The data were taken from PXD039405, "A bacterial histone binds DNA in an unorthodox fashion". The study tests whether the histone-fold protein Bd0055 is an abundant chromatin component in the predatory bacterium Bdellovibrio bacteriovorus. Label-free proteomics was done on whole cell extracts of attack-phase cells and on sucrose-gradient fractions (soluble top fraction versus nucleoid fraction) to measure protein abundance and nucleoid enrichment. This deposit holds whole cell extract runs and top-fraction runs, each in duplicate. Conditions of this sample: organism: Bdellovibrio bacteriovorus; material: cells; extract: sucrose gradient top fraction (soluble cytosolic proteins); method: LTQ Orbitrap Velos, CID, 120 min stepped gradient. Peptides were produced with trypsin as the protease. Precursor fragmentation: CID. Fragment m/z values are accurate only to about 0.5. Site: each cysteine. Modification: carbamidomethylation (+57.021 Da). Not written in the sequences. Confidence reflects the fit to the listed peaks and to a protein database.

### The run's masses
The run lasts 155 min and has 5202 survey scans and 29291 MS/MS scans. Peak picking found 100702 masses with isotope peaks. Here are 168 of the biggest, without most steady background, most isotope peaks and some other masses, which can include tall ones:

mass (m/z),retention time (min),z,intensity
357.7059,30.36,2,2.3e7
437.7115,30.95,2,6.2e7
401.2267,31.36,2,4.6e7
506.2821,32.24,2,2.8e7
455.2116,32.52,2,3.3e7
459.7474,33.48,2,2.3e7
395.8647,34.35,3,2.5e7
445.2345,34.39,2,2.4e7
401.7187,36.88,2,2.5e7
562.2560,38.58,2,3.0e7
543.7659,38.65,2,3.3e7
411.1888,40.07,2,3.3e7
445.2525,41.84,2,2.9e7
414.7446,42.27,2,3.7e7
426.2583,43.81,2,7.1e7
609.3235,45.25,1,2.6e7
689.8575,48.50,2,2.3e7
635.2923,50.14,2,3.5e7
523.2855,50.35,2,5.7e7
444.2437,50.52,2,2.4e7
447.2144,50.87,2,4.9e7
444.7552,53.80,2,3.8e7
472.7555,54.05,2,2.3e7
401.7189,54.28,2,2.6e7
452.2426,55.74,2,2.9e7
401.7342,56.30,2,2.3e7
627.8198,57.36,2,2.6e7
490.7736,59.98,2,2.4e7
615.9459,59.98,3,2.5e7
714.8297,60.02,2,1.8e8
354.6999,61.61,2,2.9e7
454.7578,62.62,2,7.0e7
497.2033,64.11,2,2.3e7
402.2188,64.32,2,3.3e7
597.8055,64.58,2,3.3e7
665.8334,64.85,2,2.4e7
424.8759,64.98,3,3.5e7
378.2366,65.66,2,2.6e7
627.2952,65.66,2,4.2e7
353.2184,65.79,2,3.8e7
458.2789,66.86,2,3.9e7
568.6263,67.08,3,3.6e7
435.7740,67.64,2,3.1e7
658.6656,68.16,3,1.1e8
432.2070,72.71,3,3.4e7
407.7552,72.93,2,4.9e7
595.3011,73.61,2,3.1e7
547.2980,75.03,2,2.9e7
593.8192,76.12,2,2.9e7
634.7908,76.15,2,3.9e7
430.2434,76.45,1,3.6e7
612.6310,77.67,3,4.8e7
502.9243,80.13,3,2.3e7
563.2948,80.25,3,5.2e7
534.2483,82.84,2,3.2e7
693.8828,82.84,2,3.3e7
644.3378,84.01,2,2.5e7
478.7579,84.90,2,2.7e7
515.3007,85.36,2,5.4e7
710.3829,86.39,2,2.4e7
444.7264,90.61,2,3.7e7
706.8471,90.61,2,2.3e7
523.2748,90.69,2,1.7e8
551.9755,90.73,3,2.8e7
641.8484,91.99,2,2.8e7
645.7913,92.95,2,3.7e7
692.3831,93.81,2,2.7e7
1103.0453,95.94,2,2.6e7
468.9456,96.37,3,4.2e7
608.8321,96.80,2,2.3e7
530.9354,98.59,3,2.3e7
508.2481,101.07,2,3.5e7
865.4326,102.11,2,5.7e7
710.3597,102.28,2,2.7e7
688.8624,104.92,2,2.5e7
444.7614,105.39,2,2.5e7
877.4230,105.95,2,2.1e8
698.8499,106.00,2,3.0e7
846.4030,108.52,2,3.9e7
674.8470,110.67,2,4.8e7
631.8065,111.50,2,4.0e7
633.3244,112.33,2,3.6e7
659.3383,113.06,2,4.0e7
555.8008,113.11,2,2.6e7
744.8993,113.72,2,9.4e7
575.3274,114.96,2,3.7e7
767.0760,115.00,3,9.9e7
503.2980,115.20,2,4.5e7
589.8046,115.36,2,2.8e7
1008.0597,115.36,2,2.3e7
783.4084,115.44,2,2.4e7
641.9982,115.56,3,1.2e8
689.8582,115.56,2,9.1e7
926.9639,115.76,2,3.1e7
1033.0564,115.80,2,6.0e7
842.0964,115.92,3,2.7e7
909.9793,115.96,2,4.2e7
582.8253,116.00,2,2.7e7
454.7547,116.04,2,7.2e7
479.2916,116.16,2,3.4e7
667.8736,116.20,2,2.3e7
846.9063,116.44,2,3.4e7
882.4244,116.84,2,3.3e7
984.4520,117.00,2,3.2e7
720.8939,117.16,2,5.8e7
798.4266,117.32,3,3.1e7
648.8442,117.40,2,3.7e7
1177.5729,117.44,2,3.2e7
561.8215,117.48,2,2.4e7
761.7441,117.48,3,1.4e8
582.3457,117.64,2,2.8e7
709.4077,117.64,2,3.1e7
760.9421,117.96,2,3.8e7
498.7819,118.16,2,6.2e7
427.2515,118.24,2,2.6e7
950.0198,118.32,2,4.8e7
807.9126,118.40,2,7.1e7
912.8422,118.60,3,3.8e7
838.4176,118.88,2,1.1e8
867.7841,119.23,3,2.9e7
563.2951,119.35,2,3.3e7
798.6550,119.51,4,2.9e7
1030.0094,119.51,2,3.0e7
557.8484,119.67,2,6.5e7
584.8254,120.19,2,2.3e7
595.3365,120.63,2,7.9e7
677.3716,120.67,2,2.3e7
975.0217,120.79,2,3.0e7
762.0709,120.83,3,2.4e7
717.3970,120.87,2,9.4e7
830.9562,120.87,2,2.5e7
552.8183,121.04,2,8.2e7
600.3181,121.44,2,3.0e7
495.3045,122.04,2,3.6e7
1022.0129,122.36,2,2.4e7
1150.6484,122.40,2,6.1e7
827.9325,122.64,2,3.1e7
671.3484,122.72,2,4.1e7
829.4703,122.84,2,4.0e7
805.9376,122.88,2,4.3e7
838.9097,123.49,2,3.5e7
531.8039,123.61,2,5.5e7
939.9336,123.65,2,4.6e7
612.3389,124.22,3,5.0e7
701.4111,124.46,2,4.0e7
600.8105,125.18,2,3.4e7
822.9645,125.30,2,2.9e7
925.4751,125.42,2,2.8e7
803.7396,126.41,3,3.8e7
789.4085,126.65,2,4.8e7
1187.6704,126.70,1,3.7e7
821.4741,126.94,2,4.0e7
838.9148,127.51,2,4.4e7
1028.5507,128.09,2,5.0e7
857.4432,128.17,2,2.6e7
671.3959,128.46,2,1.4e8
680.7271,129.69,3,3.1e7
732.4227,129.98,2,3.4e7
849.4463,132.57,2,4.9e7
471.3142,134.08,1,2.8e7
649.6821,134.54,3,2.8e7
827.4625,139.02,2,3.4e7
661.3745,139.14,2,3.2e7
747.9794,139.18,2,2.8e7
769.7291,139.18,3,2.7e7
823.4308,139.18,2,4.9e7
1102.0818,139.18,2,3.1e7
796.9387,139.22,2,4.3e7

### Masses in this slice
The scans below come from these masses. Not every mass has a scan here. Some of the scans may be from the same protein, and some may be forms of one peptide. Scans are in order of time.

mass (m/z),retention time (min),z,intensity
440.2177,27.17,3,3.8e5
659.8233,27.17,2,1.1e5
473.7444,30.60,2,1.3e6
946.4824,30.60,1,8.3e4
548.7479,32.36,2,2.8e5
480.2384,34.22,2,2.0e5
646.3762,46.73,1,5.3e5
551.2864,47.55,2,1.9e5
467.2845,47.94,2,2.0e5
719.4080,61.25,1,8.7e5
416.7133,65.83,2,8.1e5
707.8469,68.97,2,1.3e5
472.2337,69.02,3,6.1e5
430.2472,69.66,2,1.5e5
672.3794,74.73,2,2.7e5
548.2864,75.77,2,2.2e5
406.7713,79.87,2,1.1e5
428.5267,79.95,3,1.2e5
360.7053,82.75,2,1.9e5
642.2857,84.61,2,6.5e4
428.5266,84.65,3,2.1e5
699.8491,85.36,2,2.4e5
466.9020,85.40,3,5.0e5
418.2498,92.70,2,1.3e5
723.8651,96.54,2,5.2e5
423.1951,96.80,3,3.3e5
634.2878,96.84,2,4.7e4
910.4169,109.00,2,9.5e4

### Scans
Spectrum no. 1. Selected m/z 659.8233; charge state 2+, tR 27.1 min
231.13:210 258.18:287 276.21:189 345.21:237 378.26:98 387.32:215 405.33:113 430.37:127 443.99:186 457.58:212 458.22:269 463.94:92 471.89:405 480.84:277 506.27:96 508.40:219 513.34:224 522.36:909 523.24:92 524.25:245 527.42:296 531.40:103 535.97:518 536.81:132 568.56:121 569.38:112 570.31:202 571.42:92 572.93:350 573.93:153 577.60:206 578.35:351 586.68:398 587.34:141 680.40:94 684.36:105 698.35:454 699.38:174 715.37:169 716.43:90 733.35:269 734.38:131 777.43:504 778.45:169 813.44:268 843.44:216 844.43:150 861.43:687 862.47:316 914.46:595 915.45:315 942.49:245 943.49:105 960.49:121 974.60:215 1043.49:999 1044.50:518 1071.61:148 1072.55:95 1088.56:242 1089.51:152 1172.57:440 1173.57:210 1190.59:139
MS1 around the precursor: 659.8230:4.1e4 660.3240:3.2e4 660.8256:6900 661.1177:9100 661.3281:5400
Peaks accounted for:
276.21: y2
405.33: y3
698.35: y5
861.43: y6
974.60: y7
1088.56: y8
231.13: b2
345.21: b3
458.22: b4
777.43: b6
914.46: b7
1043.49: b8
522.36: b8++
1172.57: b9
258.18: y2-H2O
524.25: y4-H2O
680.40: y5-H2O
843.44: y6-H2O
699.38: y5 M+1
778.45: b6 M+1
862.47: y6 M+1
915.45: b7 M+1
1044.50: b8 M+1
1089.51: y8 M+1
1173.57: b9 M+1
Possible peptides:
#1 TENLYRHEEK 0.99
Source protein: site-specific DNA-methyltransferase (adenine-specific) (hsdM, Q6MH61)

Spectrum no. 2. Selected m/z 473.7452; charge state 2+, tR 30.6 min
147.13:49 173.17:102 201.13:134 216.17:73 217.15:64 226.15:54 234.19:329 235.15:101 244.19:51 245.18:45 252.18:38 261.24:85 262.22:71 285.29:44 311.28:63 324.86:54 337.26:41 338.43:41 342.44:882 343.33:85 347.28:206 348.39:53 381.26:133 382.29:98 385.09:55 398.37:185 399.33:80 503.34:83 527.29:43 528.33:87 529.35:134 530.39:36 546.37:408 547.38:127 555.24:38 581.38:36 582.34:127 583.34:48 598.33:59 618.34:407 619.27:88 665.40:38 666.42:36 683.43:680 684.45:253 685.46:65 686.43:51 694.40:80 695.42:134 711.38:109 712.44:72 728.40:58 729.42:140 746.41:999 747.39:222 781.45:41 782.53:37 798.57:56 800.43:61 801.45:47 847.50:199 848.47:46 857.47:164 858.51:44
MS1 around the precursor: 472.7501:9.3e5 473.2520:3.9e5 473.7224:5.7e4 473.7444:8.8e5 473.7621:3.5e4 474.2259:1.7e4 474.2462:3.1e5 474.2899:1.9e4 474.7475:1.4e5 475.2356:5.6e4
Peaks accounted for:
147.13: y1
261.24: y2
503.34: y4
618.34: y5
746.41: y6
847.50: y7
201.13: b2
800.43: b7
244.19: y2-NH3
728.40: y6-H2O
729.42: y6-NH3
311.28: b3-H2O
555.24: b5-H2O
173.17: a2
619.27: y5 M+1
747.39: y6 M+1
848.47: y7 M+1
Possible peptides:
#1 VTQDEINK 0.99
Source protein: site-specific DNA-methyltransferase (adenine-specific) (hsdM, Q6MH61)

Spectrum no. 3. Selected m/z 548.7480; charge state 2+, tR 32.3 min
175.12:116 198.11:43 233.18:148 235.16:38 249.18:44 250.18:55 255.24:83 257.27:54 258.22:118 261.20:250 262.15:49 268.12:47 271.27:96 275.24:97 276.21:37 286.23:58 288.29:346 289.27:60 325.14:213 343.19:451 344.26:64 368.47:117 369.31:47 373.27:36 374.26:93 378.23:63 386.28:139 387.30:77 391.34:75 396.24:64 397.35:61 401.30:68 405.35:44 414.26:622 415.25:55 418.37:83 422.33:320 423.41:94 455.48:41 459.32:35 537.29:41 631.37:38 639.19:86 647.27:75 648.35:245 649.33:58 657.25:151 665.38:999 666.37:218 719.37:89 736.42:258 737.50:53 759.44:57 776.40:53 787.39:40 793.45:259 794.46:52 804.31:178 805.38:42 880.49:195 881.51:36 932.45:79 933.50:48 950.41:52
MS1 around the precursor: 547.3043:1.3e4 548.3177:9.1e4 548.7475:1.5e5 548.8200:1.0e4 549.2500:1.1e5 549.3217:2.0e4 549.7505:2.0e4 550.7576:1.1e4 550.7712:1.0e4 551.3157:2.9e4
Peaks accounted for:
275.24: y2
422.33: y3
537.29: y4
665.38: y5
736.42: y6
793.45: y7
880.49: y8
950.41: b9
257.27: y2-H2O
258.22: y2-NH3
405.35: y3-NH3
648.35: y5-NH3
719.37: y6-NH3
776.40: y7-NH3
286.23: b3-H2O
343.19: b4-H2O
414.26: b5-H2O
657.25: b7-H2O
804.31: b8-H2O
932.45: b9-H2O
415.25: b5-H2O M+1
423.41: y3 M+1
649.33: y5-NH3 M+1
666.37: y5 M+1
737.50: y6 M+1
881.51: y8 M+1
Possible peptides:
#1 ESSGAQDFQK 0.99
Source protein: Transcription-repair-coupling factor (mfd, Q6MGN1)

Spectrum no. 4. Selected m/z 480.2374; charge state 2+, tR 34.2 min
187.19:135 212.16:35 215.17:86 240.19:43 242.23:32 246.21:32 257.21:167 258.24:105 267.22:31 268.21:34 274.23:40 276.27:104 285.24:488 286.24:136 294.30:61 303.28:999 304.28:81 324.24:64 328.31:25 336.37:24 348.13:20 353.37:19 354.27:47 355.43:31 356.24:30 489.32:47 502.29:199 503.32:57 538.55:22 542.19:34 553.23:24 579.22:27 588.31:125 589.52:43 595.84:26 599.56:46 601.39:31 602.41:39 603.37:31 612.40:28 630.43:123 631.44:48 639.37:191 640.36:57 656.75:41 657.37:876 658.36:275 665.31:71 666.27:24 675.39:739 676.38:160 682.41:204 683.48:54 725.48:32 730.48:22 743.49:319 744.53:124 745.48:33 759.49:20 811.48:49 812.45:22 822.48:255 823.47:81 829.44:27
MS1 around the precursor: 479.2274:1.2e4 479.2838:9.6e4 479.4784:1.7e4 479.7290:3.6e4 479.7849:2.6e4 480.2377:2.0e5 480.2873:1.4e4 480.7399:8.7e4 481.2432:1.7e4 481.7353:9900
Peaks accounted for:
303.28: y2
489.32: y4
588.31: y5
675.39: y6
822.48: y7
285.24: b2
657.37: b6
267.22: b2-H2O
354.27: b3-H2O
639.37: b6-H2O
257.21: a2
640.36: b6-H2O M+1
676.38: y6 M+1
823.47: y7 M+1
Possible peptides:
#1 HFSVADQR 0.99
Source protein: Transcription-repair-coupling factor (mfd, Q6MGN1)

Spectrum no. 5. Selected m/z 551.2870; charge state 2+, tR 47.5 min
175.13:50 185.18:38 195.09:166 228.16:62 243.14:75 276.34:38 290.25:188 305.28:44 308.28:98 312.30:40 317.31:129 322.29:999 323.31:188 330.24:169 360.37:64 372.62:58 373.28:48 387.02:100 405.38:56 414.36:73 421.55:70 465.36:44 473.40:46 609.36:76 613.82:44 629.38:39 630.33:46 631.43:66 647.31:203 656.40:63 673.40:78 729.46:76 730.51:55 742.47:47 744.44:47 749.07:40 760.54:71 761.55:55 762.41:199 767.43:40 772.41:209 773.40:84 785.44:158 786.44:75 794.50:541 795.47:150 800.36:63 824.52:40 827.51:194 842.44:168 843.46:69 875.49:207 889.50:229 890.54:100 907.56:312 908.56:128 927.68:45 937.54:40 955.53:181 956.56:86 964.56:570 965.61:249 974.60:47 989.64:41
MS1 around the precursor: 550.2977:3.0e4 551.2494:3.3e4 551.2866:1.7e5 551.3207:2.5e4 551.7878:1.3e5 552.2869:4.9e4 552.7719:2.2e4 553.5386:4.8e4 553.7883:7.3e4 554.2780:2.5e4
Peaks accounted for:
317.31: y3
609.36: y5
305.28: y5++
794.50: y7
907.56: y8
964.56: y9
195.09: b2
308.28: b3
656.40: b6
785.44: b7
842.44: b8
955.53: b9
243.14: y2-NH3
889.50: y8-H2O
290.25: b3-H2O
767.43: b7-H2O
824.52: b8-H2O
937.54: b9-H2O
465.36: a5
786.44: b7 M+1
795.47: y7 M+1
843.46: b8 M+1
908.56: y8 M+1
956.56: b9 M+1
965.61: y9 M+1
Possible peptides:
#1 HGIGQYEGLK 0.99
Source protein: Transcription-repair-coupling factor (mfd, Q6MGN1)

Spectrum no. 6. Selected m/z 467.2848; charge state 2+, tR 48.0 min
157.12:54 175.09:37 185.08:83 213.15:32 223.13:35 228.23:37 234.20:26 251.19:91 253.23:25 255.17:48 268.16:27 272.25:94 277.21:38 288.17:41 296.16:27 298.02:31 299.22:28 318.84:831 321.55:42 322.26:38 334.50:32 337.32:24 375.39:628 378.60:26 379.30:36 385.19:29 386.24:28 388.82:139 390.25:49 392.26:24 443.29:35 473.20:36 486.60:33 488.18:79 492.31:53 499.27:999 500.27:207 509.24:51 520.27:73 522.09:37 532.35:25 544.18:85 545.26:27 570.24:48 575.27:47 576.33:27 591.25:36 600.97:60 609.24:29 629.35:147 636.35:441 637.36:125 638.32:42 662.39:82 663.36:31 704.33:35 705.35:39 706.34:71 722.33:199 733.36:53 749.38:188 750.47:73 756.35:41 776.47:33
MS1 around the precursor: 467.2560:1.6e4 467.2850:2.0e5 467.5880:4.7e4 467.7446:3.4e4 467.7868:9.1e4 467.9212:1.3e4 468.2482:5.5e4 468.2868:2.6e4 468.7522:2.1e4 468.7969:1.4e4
Peaks accounted for:
175.09: y1
272.25: y2
385.19: y3
499.27: y5
636.35: y6
318.84: y6++
749.38: y7
375.39: y7++
185.08: b2
492.31: b5
662.39: b7
255.17: y2-NH3
500.27: y5 M+1
637.36: y6 M+1
663.36: b7 M+1
750.47: y7 M+1
Possible peptides:
#1 AILHGGIPR 0.99
Source protein: site-specific DNA-methyltransferase (adenine-specific) (hsdM, Q6MH61)

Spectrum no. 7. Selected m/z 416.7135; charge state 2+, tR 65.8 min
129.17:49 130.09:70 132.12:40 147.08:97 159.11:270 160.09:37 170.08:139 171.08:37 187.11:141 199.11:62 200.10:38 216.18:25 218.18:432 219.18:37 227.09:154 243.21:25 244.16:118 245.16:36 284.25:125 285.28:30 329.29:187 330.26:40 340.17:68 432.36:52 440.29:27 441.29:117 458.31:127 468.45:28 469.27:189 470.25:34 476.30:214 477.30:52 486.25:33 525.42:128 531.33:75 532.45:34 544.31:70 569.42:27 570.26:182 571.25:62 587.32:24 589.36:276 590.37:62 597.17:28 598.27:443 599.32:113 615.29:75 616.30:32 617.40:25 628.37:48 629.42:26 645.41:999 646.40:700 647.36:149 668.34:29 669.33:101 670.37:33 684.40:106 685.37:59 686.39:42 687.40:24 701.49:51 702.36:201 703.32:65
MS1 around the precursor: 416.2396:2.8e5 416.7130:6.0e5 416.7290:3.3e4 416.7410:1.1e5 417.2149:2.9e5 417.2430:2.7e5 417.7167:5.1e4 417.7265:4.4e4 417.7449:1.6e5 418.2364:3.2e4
Peaks accounted for:
147.08: y1
218.18: y2
476.30: y4
589.36: y5
646.40: y6
244.16: b2
486.25: b4
615.29: b5
686.39: b6
129.17: y1-H2O
130.09: y1-NH3
628.37: y6-H2O
227.09: b2-NH3
668.34: b6-H2O
216.18: a2
587.32: a5
329.29: a3 or y3-H2O
458.31: a4 or y4-H2O
477.30: y4 M+1
590.37: y5 M+1
616.30: b5 M+1
647.36: y6 M+1
687.40: b6 M+1
Possible peptides:
#1 WGIEEAK 0.99
Source protein: site-specific DNA-methyltransferase (adenine-specific) (hsdM, Q6MH61)

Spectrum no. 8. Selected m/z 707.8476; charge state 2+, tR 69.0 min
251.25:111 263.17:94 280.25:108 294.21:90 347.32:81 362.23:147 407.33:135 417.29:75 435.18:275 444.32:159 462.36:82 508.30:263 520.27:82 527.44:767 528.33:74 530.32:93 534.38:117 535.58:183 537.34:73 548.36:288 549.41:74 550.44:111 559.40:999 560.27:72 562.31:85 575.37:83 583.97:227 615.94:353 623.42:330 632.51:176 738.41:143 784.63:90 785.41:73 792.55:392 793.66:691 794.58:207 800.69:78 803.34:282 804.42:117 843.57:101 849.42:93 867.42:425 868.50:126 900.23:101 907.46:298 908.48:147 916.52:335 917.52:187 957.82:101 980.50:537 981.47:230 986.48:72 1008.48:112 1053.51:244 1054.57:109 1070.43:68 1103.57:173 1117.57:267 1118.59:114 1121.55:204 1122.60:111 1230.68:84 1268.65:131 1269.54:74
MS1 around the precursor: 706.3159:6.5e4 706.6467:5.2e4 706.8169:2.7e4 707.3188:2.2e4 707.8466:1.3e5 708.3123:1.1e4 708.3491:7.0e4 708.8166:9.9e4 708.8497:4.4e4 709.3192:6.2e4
Peaks accounted for:
294.21: y2
508.30: y4
623.42: y5
738.41: y6
867.42: y7
980.50: y8
1117.57: y9
559.40: y9++
1230.68: y10
615.94: y10++
435.18: b4
548.36: b5
792.55: b7
907.46: b8
1008.48: b9
1121.55: b10
1268.65: b11
849.42: y7-H2O
280.25: b3-H2O
417.29: b4-H2O
530.32: b5-H2O
1103.57: b10-H2O
520.27: a5
407.33: y3 or a4
549.41: b5 M+1
868.50: y7 M+1
908.48: b8 M+1
981.47: y8 M+1
1118.59: y9 M+1
1122.60: b10 M+1
1269.54: b11 M+1
Possible peptides:
#1 SPLHLEDDTIM(ox)K 0.99
Source protein: site-specific DNA-methyltransferase (adenine-specific) (hsdM, Q6MH61)

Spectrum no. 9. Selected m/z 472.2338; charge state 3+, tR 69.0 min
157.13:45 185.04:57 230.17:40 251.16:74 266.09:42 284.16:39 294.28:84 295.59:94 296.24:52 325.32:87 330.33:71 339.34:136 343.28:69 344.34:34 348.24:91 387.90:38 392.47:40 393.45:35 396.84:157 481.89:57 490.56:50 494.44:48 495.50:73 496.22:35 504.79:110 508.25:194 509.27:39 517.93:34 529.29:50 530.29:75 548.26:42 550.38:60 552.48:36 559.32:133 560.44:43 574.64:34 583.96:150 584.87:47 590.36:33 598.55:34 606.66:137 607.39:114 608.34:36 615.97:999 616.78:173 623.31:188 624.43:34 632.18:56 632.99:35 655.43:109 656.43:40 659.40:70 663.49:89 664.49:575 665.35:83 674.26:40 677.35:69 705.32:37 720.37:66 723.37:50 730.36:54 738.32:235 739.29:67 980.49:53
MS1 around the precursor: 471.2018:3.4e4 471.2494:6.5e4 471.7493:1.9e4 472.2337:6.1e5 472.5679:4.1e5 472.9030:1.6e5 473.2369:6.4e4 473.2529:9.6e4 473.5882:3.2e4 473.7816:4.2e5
Same neutral mass as scan 8, in a different charge state and at about the same time. Recurring here: scan 8's b5, y2, y4, y5, y6, y8, y9++ and y10++.
Peaks accounted for:
294.28: y2
508.25: y4
623.31: y5
738.32: y6
980.49: y8
559.32: y9++
615.97: y10++
664.49: y11++
185.04: b2
548.26: b5
677.35: b6
339.34: b6++
396.84: b7++
504.79: b9++
655.43: y11-H2O++
530.29: b5-H2O
157.13: a2
509.27: y4 M+1
624.43: y5 M+1
739.29: y6 M+1
Possible peptides:
#1 SPLHLEDDTIM(ox)K 0.99
Source protein: site-specific DNA-methyltransferase (adenine-specific) (hsdM, Q6MH61)

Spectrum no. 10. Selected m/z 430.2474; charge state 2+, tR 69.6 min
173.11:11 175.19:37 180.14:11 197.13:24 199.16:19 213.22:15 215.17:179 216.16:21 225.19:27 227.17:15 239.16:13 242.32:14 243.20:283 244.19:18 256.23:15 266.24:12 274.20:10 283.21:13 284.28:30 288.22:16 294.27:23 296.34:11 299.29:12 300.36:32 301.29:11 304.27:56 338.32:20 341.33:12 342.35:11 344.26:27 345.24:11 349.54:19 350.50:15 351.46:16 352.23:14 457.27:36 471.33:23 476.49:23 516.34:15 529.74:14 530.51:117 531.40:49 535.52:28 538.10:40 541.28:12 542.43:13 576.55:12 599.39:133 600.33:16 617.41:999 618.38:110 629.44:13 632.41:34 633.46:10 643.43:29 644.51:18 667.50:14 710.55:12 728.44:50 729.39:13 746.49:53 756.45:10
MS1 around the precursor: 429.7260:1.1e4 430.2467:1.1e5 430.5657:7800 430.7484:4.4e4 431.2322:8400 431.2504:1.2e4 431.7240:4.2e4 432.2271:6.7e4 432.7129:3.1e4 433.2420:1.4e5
Peaks accounted for:
175.19: y1
304.27: y2
530.51: y4
617.41: y5
746.49: y6
243.20: b2
599.39: y5-H2O
728.44: y6-H2O
225.19: b2-H2O
215.17: a2
531.40: y4 M+1
600.33: y5-H2O M+1
618.38: y5 M+1
729.39: y6-H2O M+1
Possible peptides:
#1 LESILER 0.80
Source protein: Transcription-repair-coupling factor (mfd, Q6MGN1), if the peptide is right

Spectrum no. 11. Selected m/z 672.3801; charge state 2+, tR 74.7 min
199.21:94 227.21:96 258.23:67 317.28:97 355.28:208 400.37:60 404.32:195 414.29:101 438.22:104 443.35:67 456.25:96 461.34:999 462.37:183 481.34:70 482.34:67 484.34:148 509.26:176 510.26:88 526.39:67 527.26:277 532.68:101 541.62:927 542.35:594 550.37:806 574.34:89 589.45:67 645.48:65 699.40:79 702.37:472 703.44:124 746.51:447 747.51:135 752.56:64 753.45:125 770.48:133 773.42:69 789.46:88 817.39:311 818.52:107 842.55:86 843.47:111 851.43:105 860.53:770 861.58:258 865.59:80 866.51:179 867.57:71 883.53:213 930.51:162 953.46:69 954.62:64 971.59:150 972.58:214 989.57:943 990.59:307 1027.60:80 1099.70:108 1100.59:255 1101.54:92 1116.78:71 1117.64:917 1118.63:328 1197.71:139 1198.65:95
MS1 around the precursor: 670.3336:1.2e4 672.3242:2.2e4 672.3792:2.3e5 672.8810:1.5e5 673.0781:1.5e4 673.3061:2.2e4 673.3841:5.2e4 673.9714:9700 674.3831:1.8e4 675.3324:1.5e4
Peaks accounted for:
317.28: y3
404.32: y4
461.34: y5
574.34: y6
645.48: y7
746.51: y8
860.53: y9
989.57: y10
1117.64: y11
227.21: b2
355.28: b3
484.34: b4
699.40: b6
770.48: b7
883.53: b8
1027.60: b10
1197.71: b12
443.35: y5-H2O
842.55: y9-H2O
843.47: y9-NH3
971.59: y10-H2O
972.58: y10-NH3
1100.59: y11-NH3
550.37: y11-H2O++
752.56: b7-H2O
753.45: b7-NH3
865.59: b8-H2O
866.51: b8-NH3
199.21: a2
456.25: a4
462.37: y5 M+1
747.51: y8 M+1
861.58: y9 M+1
867.57: b8-NH3 M+1
990.59: y10 M+1
1101.54: y11-NH3 M+1
1118.63: y11 M+1
1198.65: b12 M+1
Possible peptides:
#1 IIQENTALGSGIK 0.99
Source protein: Transcription-repair-coupling factor (mfd, Q6MGN1)

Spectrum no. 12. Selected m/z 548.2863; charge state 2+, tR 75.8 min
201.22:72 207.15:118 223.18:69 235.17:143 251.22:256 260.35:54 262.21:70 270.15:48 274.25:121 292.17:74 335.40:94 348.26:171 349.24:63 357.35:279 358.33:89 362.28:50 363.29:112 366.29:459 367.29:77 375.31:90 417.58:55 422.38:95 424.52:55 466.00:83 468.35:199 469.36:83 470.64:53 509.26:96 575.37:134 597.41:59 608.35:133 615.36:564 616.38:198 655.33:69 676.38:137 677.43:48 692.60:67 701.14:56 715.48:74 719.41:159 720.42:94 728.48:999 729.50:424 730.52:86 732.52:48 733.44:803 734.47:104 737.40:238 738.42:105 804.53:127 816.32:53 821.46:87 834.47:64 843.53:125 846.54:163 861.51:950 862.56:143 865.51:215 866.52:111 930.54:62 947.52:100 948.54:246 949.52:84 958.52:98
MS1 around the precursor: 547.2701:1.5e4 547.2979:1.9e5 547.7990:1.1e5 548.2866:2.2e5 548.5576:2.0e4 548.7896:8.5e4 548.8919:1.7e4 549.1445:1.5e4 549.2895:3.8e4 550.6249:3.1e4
Peaks accounted for:
262.21: y2
375.31: y3
575.37: y5
676.38: y6
733.44: y7
804.53: y8
861.51: y9
948.54: y10
235.17: b2
292.17: b3
363.29: b4
608.35: b7
834.47: b9
715.48: y7-H2O
843.53: y9-H2O
930.54: y10-H2O
274.25: b3-H2O
207.15: a2
677.43: y6 M+1
734.47: y7 M+1
862.56: y9 M+1
Possible peptides:
#1 FSGAGTSILDK 0.99
Source protein: Transcription-repair-coupling factor (mfd, Q6MGN1)

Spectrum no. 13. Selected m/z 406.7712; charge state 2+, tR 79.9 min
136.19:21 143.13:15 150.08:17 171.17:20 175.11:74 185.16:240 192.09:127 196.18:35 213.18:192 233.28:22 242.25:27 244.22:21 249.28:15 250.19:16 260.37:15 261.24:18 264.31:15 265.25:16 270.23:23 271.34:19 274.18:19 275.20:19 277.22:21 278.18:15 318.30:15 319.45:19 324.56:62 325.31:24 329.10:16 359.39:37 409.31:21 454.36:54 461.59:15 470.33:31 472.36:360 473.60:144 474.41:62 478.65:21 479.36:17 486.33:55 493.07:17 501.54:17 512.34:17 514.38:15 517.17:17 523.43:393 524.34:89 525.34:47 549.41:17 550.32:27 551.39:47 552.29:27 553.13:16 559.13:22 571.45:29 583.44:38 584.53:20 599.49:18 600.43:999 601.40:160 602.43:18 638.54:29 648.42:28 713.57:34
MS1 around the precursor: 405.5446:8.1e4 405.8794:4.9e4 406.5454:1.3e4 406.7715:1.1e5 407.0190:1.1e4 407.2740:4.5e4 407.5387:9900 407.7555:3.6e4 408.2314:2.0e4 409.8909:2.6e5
Peaks accounted for:
175.11: y1
359.39: y3
472.36: y4
600.43: y5
713.57: y6
213.18: b2
454.36: b4
525.34: b5
638.54: b6
270.23: y2-H2O
583.44: y5-NH3
185.16: a2
601.40: y5 M+1
Possible peptides:
#1 VIQLAIR 0.99
Source protein: Transcription-repair-coupling factor (mfd, Q6MGN1)

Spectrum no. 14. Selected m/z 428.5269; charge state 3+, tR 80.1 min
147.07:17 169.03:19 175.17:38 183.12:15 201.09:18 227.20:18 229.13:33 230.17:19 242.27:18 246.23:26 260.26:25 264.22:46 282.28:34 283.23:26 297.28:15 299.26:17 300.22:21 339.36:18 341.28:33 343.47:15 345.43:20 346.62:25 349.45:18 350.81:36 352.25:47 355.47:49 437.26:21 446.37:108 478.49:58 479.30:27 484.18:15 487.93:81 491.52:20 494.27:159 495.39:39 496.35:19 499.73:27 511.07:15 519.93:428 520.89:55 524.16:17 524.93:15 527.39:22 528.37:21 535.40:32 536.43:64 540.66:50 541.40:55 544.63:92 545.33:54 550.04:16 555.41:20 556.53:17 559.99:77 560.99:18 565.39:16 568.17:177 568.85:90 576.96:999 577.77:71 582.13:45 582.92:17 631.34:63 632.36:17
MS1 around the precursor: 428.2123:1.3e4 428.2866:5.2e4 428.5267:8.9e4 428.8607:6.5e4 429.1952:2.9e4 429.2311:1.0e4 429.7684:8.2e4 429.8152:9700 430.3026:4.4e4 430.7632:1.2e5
Peaks accounted for:
175.17: y1
437.26: y3
494.27: y4
631.34: y5
446.37: y7++
519.93: y8++
576.96: y9++
246.23: b2
229.13: b2-NH3
568.17: y9-H2O++ or y9-NH3++
495.39: y4 M+1
632.36: y5 M+1
Possible peptides:
#1 MNM(ox)FLHGFDR 0.99
Source protein: site-specific DNA-methyltransferase (adenine-specific) (hsdM, Q6MH61)

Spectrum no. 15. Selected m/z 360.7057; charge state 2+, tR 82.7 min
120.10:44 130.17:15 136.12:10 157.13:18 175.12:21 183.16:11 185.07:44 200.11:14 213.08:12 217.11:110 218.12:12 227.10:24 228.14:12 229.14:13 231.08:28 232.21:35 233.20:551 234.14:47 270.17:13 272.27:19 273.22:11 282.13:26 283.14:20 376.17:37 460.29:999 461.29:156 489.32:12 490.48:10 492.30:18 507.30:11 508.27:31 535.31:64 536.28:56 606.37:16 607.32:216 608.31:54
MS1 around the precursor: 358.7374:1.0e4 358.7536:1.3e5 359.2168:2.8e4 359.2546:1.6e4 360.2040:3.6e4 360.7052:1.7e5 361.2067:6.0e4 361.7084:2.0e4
Peaks accounted for: none made
Possible peptides: no reliable match

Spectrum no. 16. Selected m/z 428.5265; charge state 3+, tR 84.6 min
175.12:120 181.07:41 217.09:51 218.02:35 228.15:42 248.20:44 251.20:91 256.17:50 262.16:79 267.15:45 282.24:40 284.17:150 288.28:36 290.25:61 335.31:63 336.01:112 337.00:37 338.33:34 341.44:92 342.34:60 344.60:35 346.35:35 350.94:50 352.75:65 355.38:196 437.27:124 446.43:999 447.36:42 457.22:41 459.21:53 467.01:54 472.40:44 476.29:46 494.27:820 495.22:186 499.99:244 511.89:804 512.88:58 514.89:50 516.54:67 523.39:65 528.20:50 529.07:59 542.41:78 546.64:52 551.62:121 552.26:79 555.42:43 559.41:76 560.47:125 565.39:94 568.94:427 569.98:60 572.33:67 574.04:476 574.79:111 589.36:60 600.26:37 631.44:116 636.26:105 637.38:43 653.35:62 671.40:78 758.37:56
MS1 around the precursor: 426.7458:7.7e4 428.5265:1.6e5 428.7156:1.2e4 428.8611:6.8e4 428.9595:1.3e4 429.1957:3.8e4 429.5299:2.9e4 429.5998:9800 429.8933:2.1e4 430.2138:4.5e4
Same precursor as scan 14, but 5 min later. A modification may sit on another residue here, which would move the fragments between the two sites. Shared peaks include that scan's y1, y3, y4, y5 and y7++.
Peaks accounted for:
175.12: y1
290.25: y2
437.27: y3
494.27: y4
631.44: y5
446.43: y7++
511.89: y8++
568.94: y9++
262.16: b2
653.35: b5
476.29: y4-H2O
636.26: b5-NH3
495.22: y4 M+1
637.38: b5-NH3 M+1
Possible peptides:
#1 M(ox)NMFLHGFDR 0.99
Source protein: site-specific DNA-methyltransferase (adenine-specific) (hsdM, Q6MH61)

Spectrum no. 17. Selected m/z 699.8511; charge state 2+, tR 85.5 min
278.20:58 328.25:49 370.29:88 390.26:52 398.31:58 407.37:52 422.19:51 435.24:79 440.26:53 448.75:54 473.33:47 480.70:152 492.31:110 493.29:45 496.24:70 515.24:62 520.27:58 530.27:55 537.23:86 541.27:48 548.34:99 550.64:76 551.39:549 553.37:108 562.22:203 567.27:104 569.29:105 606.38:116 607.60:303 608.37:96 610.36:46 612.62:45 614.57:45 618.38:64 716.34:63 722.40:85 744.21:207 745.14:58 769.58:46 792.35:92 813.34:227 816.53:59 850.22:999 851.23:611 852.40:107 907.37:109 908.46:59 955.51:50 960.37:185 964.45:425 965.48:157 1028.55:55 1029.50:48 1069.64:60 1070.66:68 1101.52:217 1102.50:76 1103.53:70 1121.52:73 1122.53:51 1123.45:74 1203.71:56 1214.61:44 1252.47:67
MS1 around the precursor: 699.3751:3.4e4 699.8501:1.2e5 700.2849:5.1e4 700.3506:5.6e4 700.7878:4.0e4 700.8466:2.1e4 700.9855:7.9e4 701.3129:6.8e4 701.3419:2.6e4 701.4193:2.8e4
Against scan 9, the neutral mass is about 15.99 Da lighter. The peaks in common include that scan's b5. Moved by the same mass, divided by the ion's charge: that scan's y2 to 278.20, y4 to 492.31, y6 to 722.40, y8 to 964.45, y9++ to 551.39.
Peaks accounted for:
278.20: y2
492.31: y4
722.40: y6
964.45: y8
1101.52: y9
551.39: y9++
1214.61: y10
607.60: y10++
435.24: b4
548.34: b5
792.35: b7
907.37: b8
1121.52: b10
1252.47: b11
530.27: b5-H2O
407.37: a4
520.27: a5
493.29: y4 M+1
908.46: b8 M+1
965.48: y8 M+1
1102.50: y9 M+1
1122.53: b10 M+1
Possible peptides:
#1 SPLHLEDDTIMK 0.99
Source protein: site-specific DNA-methyltransferase (adenine-specific) (hsdM, Q6MH61)

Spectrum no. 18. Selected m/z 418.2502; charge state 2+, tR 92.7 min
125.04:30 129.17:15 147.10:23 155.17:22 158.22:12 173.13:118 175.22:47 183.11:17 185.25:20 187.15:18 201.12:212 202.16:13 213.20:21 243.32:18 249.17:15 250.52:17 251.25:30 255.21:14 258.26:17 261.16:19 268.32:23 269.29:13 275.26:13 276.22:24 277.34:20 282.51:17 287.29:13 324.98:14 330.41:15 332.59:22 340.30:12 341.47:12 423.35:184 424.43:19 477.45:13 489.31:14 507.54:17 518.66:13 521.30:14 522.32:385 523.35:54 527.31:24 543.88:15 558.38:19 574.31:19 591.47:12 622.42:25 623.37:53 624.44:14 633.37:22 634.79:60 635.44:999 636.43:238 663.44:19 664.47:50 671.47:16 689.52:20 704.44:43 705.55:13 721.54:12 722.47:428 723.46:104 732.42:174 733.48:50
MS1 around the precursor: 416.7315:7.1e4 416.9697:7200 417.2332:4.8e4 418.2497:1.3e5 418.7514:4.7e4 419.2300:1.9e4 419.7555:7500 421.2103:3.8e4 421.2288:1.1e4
Peaks accounted for:
147.10: y1
276.22: y2
423.35: y3
522.32: y4
635.44: y5
722.47: y6
201.12: b2
689.52: b6
704.44: y6-H2O
173.13: a2
424.43: y3 M+1
523.35: y4 M+1
636.43: y5 M+1
705.55: y6-H2O M+1
723.46: y6 M+1
Possible peptides:
#1 LSLVFEK 0.99
Source protein: Transcription-repair-coupling factor (mfd, Q6MGN1)

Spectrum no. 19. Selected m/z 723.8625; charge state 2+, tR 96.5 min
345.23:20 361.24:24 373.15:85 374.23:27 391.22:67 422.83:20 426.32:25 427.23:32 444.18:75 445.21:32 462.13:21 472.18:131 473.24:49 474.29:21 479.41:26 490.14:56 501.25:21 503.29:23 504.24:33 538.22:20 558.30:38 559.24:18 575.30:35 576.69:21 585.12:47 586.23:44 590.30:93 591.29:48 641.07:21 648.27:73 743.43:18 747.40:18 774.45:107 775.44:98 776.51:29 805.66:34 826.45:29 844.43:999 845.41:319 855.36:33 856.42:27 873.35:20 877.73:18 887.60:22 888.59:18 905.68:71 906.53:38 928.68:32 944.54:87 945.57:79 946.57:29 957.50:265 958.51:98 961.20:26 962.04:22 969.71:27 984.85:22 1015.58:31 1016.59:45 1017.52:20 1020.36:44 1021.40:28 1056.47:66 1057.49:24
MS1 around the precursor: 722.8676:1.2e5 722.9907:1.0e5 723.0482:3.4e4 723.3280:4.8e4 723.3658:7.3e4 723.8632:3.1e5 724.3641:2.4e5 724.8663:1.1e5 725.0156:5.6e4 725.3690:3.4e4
Peaks accounted for:
591.29: y4
648.27: y5
844.43: y7
957.50: y8
391.22: b3
490.14: b4
1016.59: b9
826.45: y7-H2O
373.15: b3-H2O
472.18: b4-H2O
575.30: a5
845.41: y7 M+1
958.51: y8 M+1
1017.52: b9 M+1
Possible peptides:
#1 ENFVLPVGCHFK 0.99
Source protein: site-specific DNA-methyltransferase (adenine-specific) (hsdM, Q6MH61)

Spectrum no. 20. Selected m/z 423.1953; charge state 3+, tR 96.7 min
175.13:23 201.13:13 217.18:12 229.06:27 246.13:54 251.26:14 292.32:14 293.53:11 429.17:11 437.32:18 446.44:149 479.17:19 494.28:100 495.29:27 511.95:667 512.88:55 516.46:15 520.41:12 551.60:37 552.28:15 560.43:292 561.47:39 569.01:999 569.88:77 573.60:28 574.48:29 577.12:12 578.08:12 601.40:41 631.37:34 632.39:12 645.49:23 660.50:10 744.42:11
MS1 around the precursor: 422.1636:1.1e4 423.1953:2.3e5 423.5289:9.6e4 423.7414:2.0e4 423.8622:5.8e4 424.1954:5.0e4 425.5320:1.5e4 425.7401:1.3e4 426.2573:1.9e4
Compared with scan 16, the neutral mass is about 15.99 Da lighter. Recurring here: scan 16's y1, y4, y5, y7++, y8++ and y9++. Moved by the same mass: scan 16's b2 to 246.13.
Peaks accounted for:
175.13: y1
494.28: y4
631.37: y5
744.42: y6
446.44: y7++
511.95: y8++
569.01: y9++
246.13: b2
229.06: b2-NH3
495.29: y4 M+1
632.39: y5 M+1
Possible peptides:
#1 MNMFLHGFDR 0.99
Source protein: site-specific DNA-methyltransferase (adenine-specific) (hsdM, Q6MH61)

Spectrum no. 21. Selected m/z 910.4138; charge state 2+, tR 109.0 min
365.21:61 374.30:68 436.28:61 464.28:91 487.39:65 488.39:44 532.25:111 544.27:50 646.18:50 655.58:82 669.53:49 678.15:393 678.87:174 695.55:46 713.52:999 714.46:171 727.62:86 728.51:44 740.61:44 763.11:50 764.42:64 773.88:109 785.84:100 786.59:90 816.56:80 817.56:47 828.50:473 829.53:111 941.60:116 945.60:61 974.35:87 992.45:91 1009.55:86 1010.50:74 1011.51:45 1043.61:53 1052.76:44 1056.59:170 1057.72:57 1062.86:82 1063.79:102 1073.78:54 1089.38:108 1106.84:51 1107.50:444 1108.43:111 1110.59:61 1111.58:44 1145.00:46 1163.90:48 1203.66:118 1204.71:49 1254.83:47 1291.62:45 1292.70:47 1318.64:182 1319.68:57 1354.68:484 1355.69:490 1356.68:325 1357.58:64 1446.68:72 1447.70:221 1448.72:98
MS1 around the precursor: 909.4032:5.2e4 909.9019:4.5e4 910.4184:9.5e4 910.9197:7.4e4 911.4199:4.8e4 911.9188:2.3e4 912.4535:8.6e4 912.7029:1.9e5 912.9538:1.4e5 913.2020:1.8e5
Peaks accounted for:
374.30: y3
487.39: y4
713.52: y6
828.50: y7
941.60: y8
1056.59: y9
1203.66: y10
1318.64: y11
1447.70: y12
773.88: y13++
764.42: b7
992.45: b9
1107.50: b10
1446.68: b13
695.55: y6-H2O
974.35: b9-H2O
1089.38: b10-H2O
714.46: y6 M+1
829.53: y7 M+1
1057.72: y9 M+1
1108.43: b10 M+1
1204.71: y10 M+1
1319.68: y11 M+1
1448.72: y12 M+1
Possible peptides:
#1 GESVEDM(ox)DLDPELNLK 0.99
Source protein: Transcription-repair-coupling factor (mfd, Q6MGN1)

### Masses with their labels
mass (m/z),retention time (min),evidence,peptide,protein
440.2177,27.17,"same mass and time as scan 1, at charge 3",TENLYRHEEK,hsdM
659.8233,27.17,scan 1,TENLYRHEEK,hsdM
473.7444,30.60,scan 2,VTQDEINK,hsdM
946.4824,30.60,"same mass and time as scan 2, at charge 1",VTQDEINK,hsdM
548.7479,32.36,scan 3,ESSGAQDFQK,mfd
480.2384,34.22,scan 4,HFSVADQR,mfd
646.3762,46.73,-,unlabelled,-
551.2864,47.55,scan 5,HGIGQYEGLK,mfd
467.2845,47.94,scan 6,AILHGGIPR,hsdM
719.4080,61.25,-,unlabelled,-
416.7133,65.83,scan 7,WGIEEAK,hsdM
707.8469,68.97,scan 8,SPLHLEDDTIM(ox)K,hsdM
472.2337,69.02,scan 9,SPLHLEDDTIM(ox)K,hsdM
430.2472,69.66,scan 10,LESILER (uncertain),"mfd, if the peptide is right"
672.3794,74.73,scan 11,IIQENTALGSGIK,mfd
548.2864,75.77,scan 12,FSGAGTSILDK,mfd
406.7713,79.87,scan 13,VIQLAIR,mfd
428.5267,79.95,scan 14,MNM(ox)FLHGFDR,hsdM
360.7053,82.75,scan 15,unlabelled,-
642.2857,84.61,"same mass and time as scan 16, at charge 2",M(ox)NMFLHGFDR,hsdM
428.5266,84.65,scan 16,M(ox)NMFLHGFDR,hsdM
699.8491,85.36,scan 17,SPLHLEDDTIMK,hsdM
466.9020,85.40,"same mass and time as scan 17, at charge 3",SPLHLEDDTIMK,hsdM
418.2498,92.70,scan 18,LSLVFEK,mfd
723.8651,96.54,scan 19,ENFVLPVGCHFK,hsdM
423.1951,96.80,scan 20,MNMFLHGFDR,hsdM
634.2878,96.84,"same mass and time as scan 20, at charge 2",MNMFLHGFDR,hsdM
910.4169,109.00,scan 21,GESVEDM(ox)DLDPELNLK,mfd

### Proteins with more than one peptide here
- Scans 1, 2, 6, 7, 8, 9, 14, 16, 17, 19 and 20: 7 peptides of site-specific DNA-methyltransferase (adenine-specific) (hsdM, Q6MH61). These scans cover residues 4-11, 71-82, 249-258, 269-280, 295-301, 440-449 and 486-494 of its 585 residues.
- Scans 3, 4, 5, 11, 12, 13, 18 and 21: 8 peptides of Transcription-repair-coupling factor (mfd, Q6MGN1). These scans cover residues 206-213, 424-430, 494-503, 524-533, 568-578, 966-978, 1022-1037 and 1130-1136 of its 1172 residues. Scan 10 may belong here too.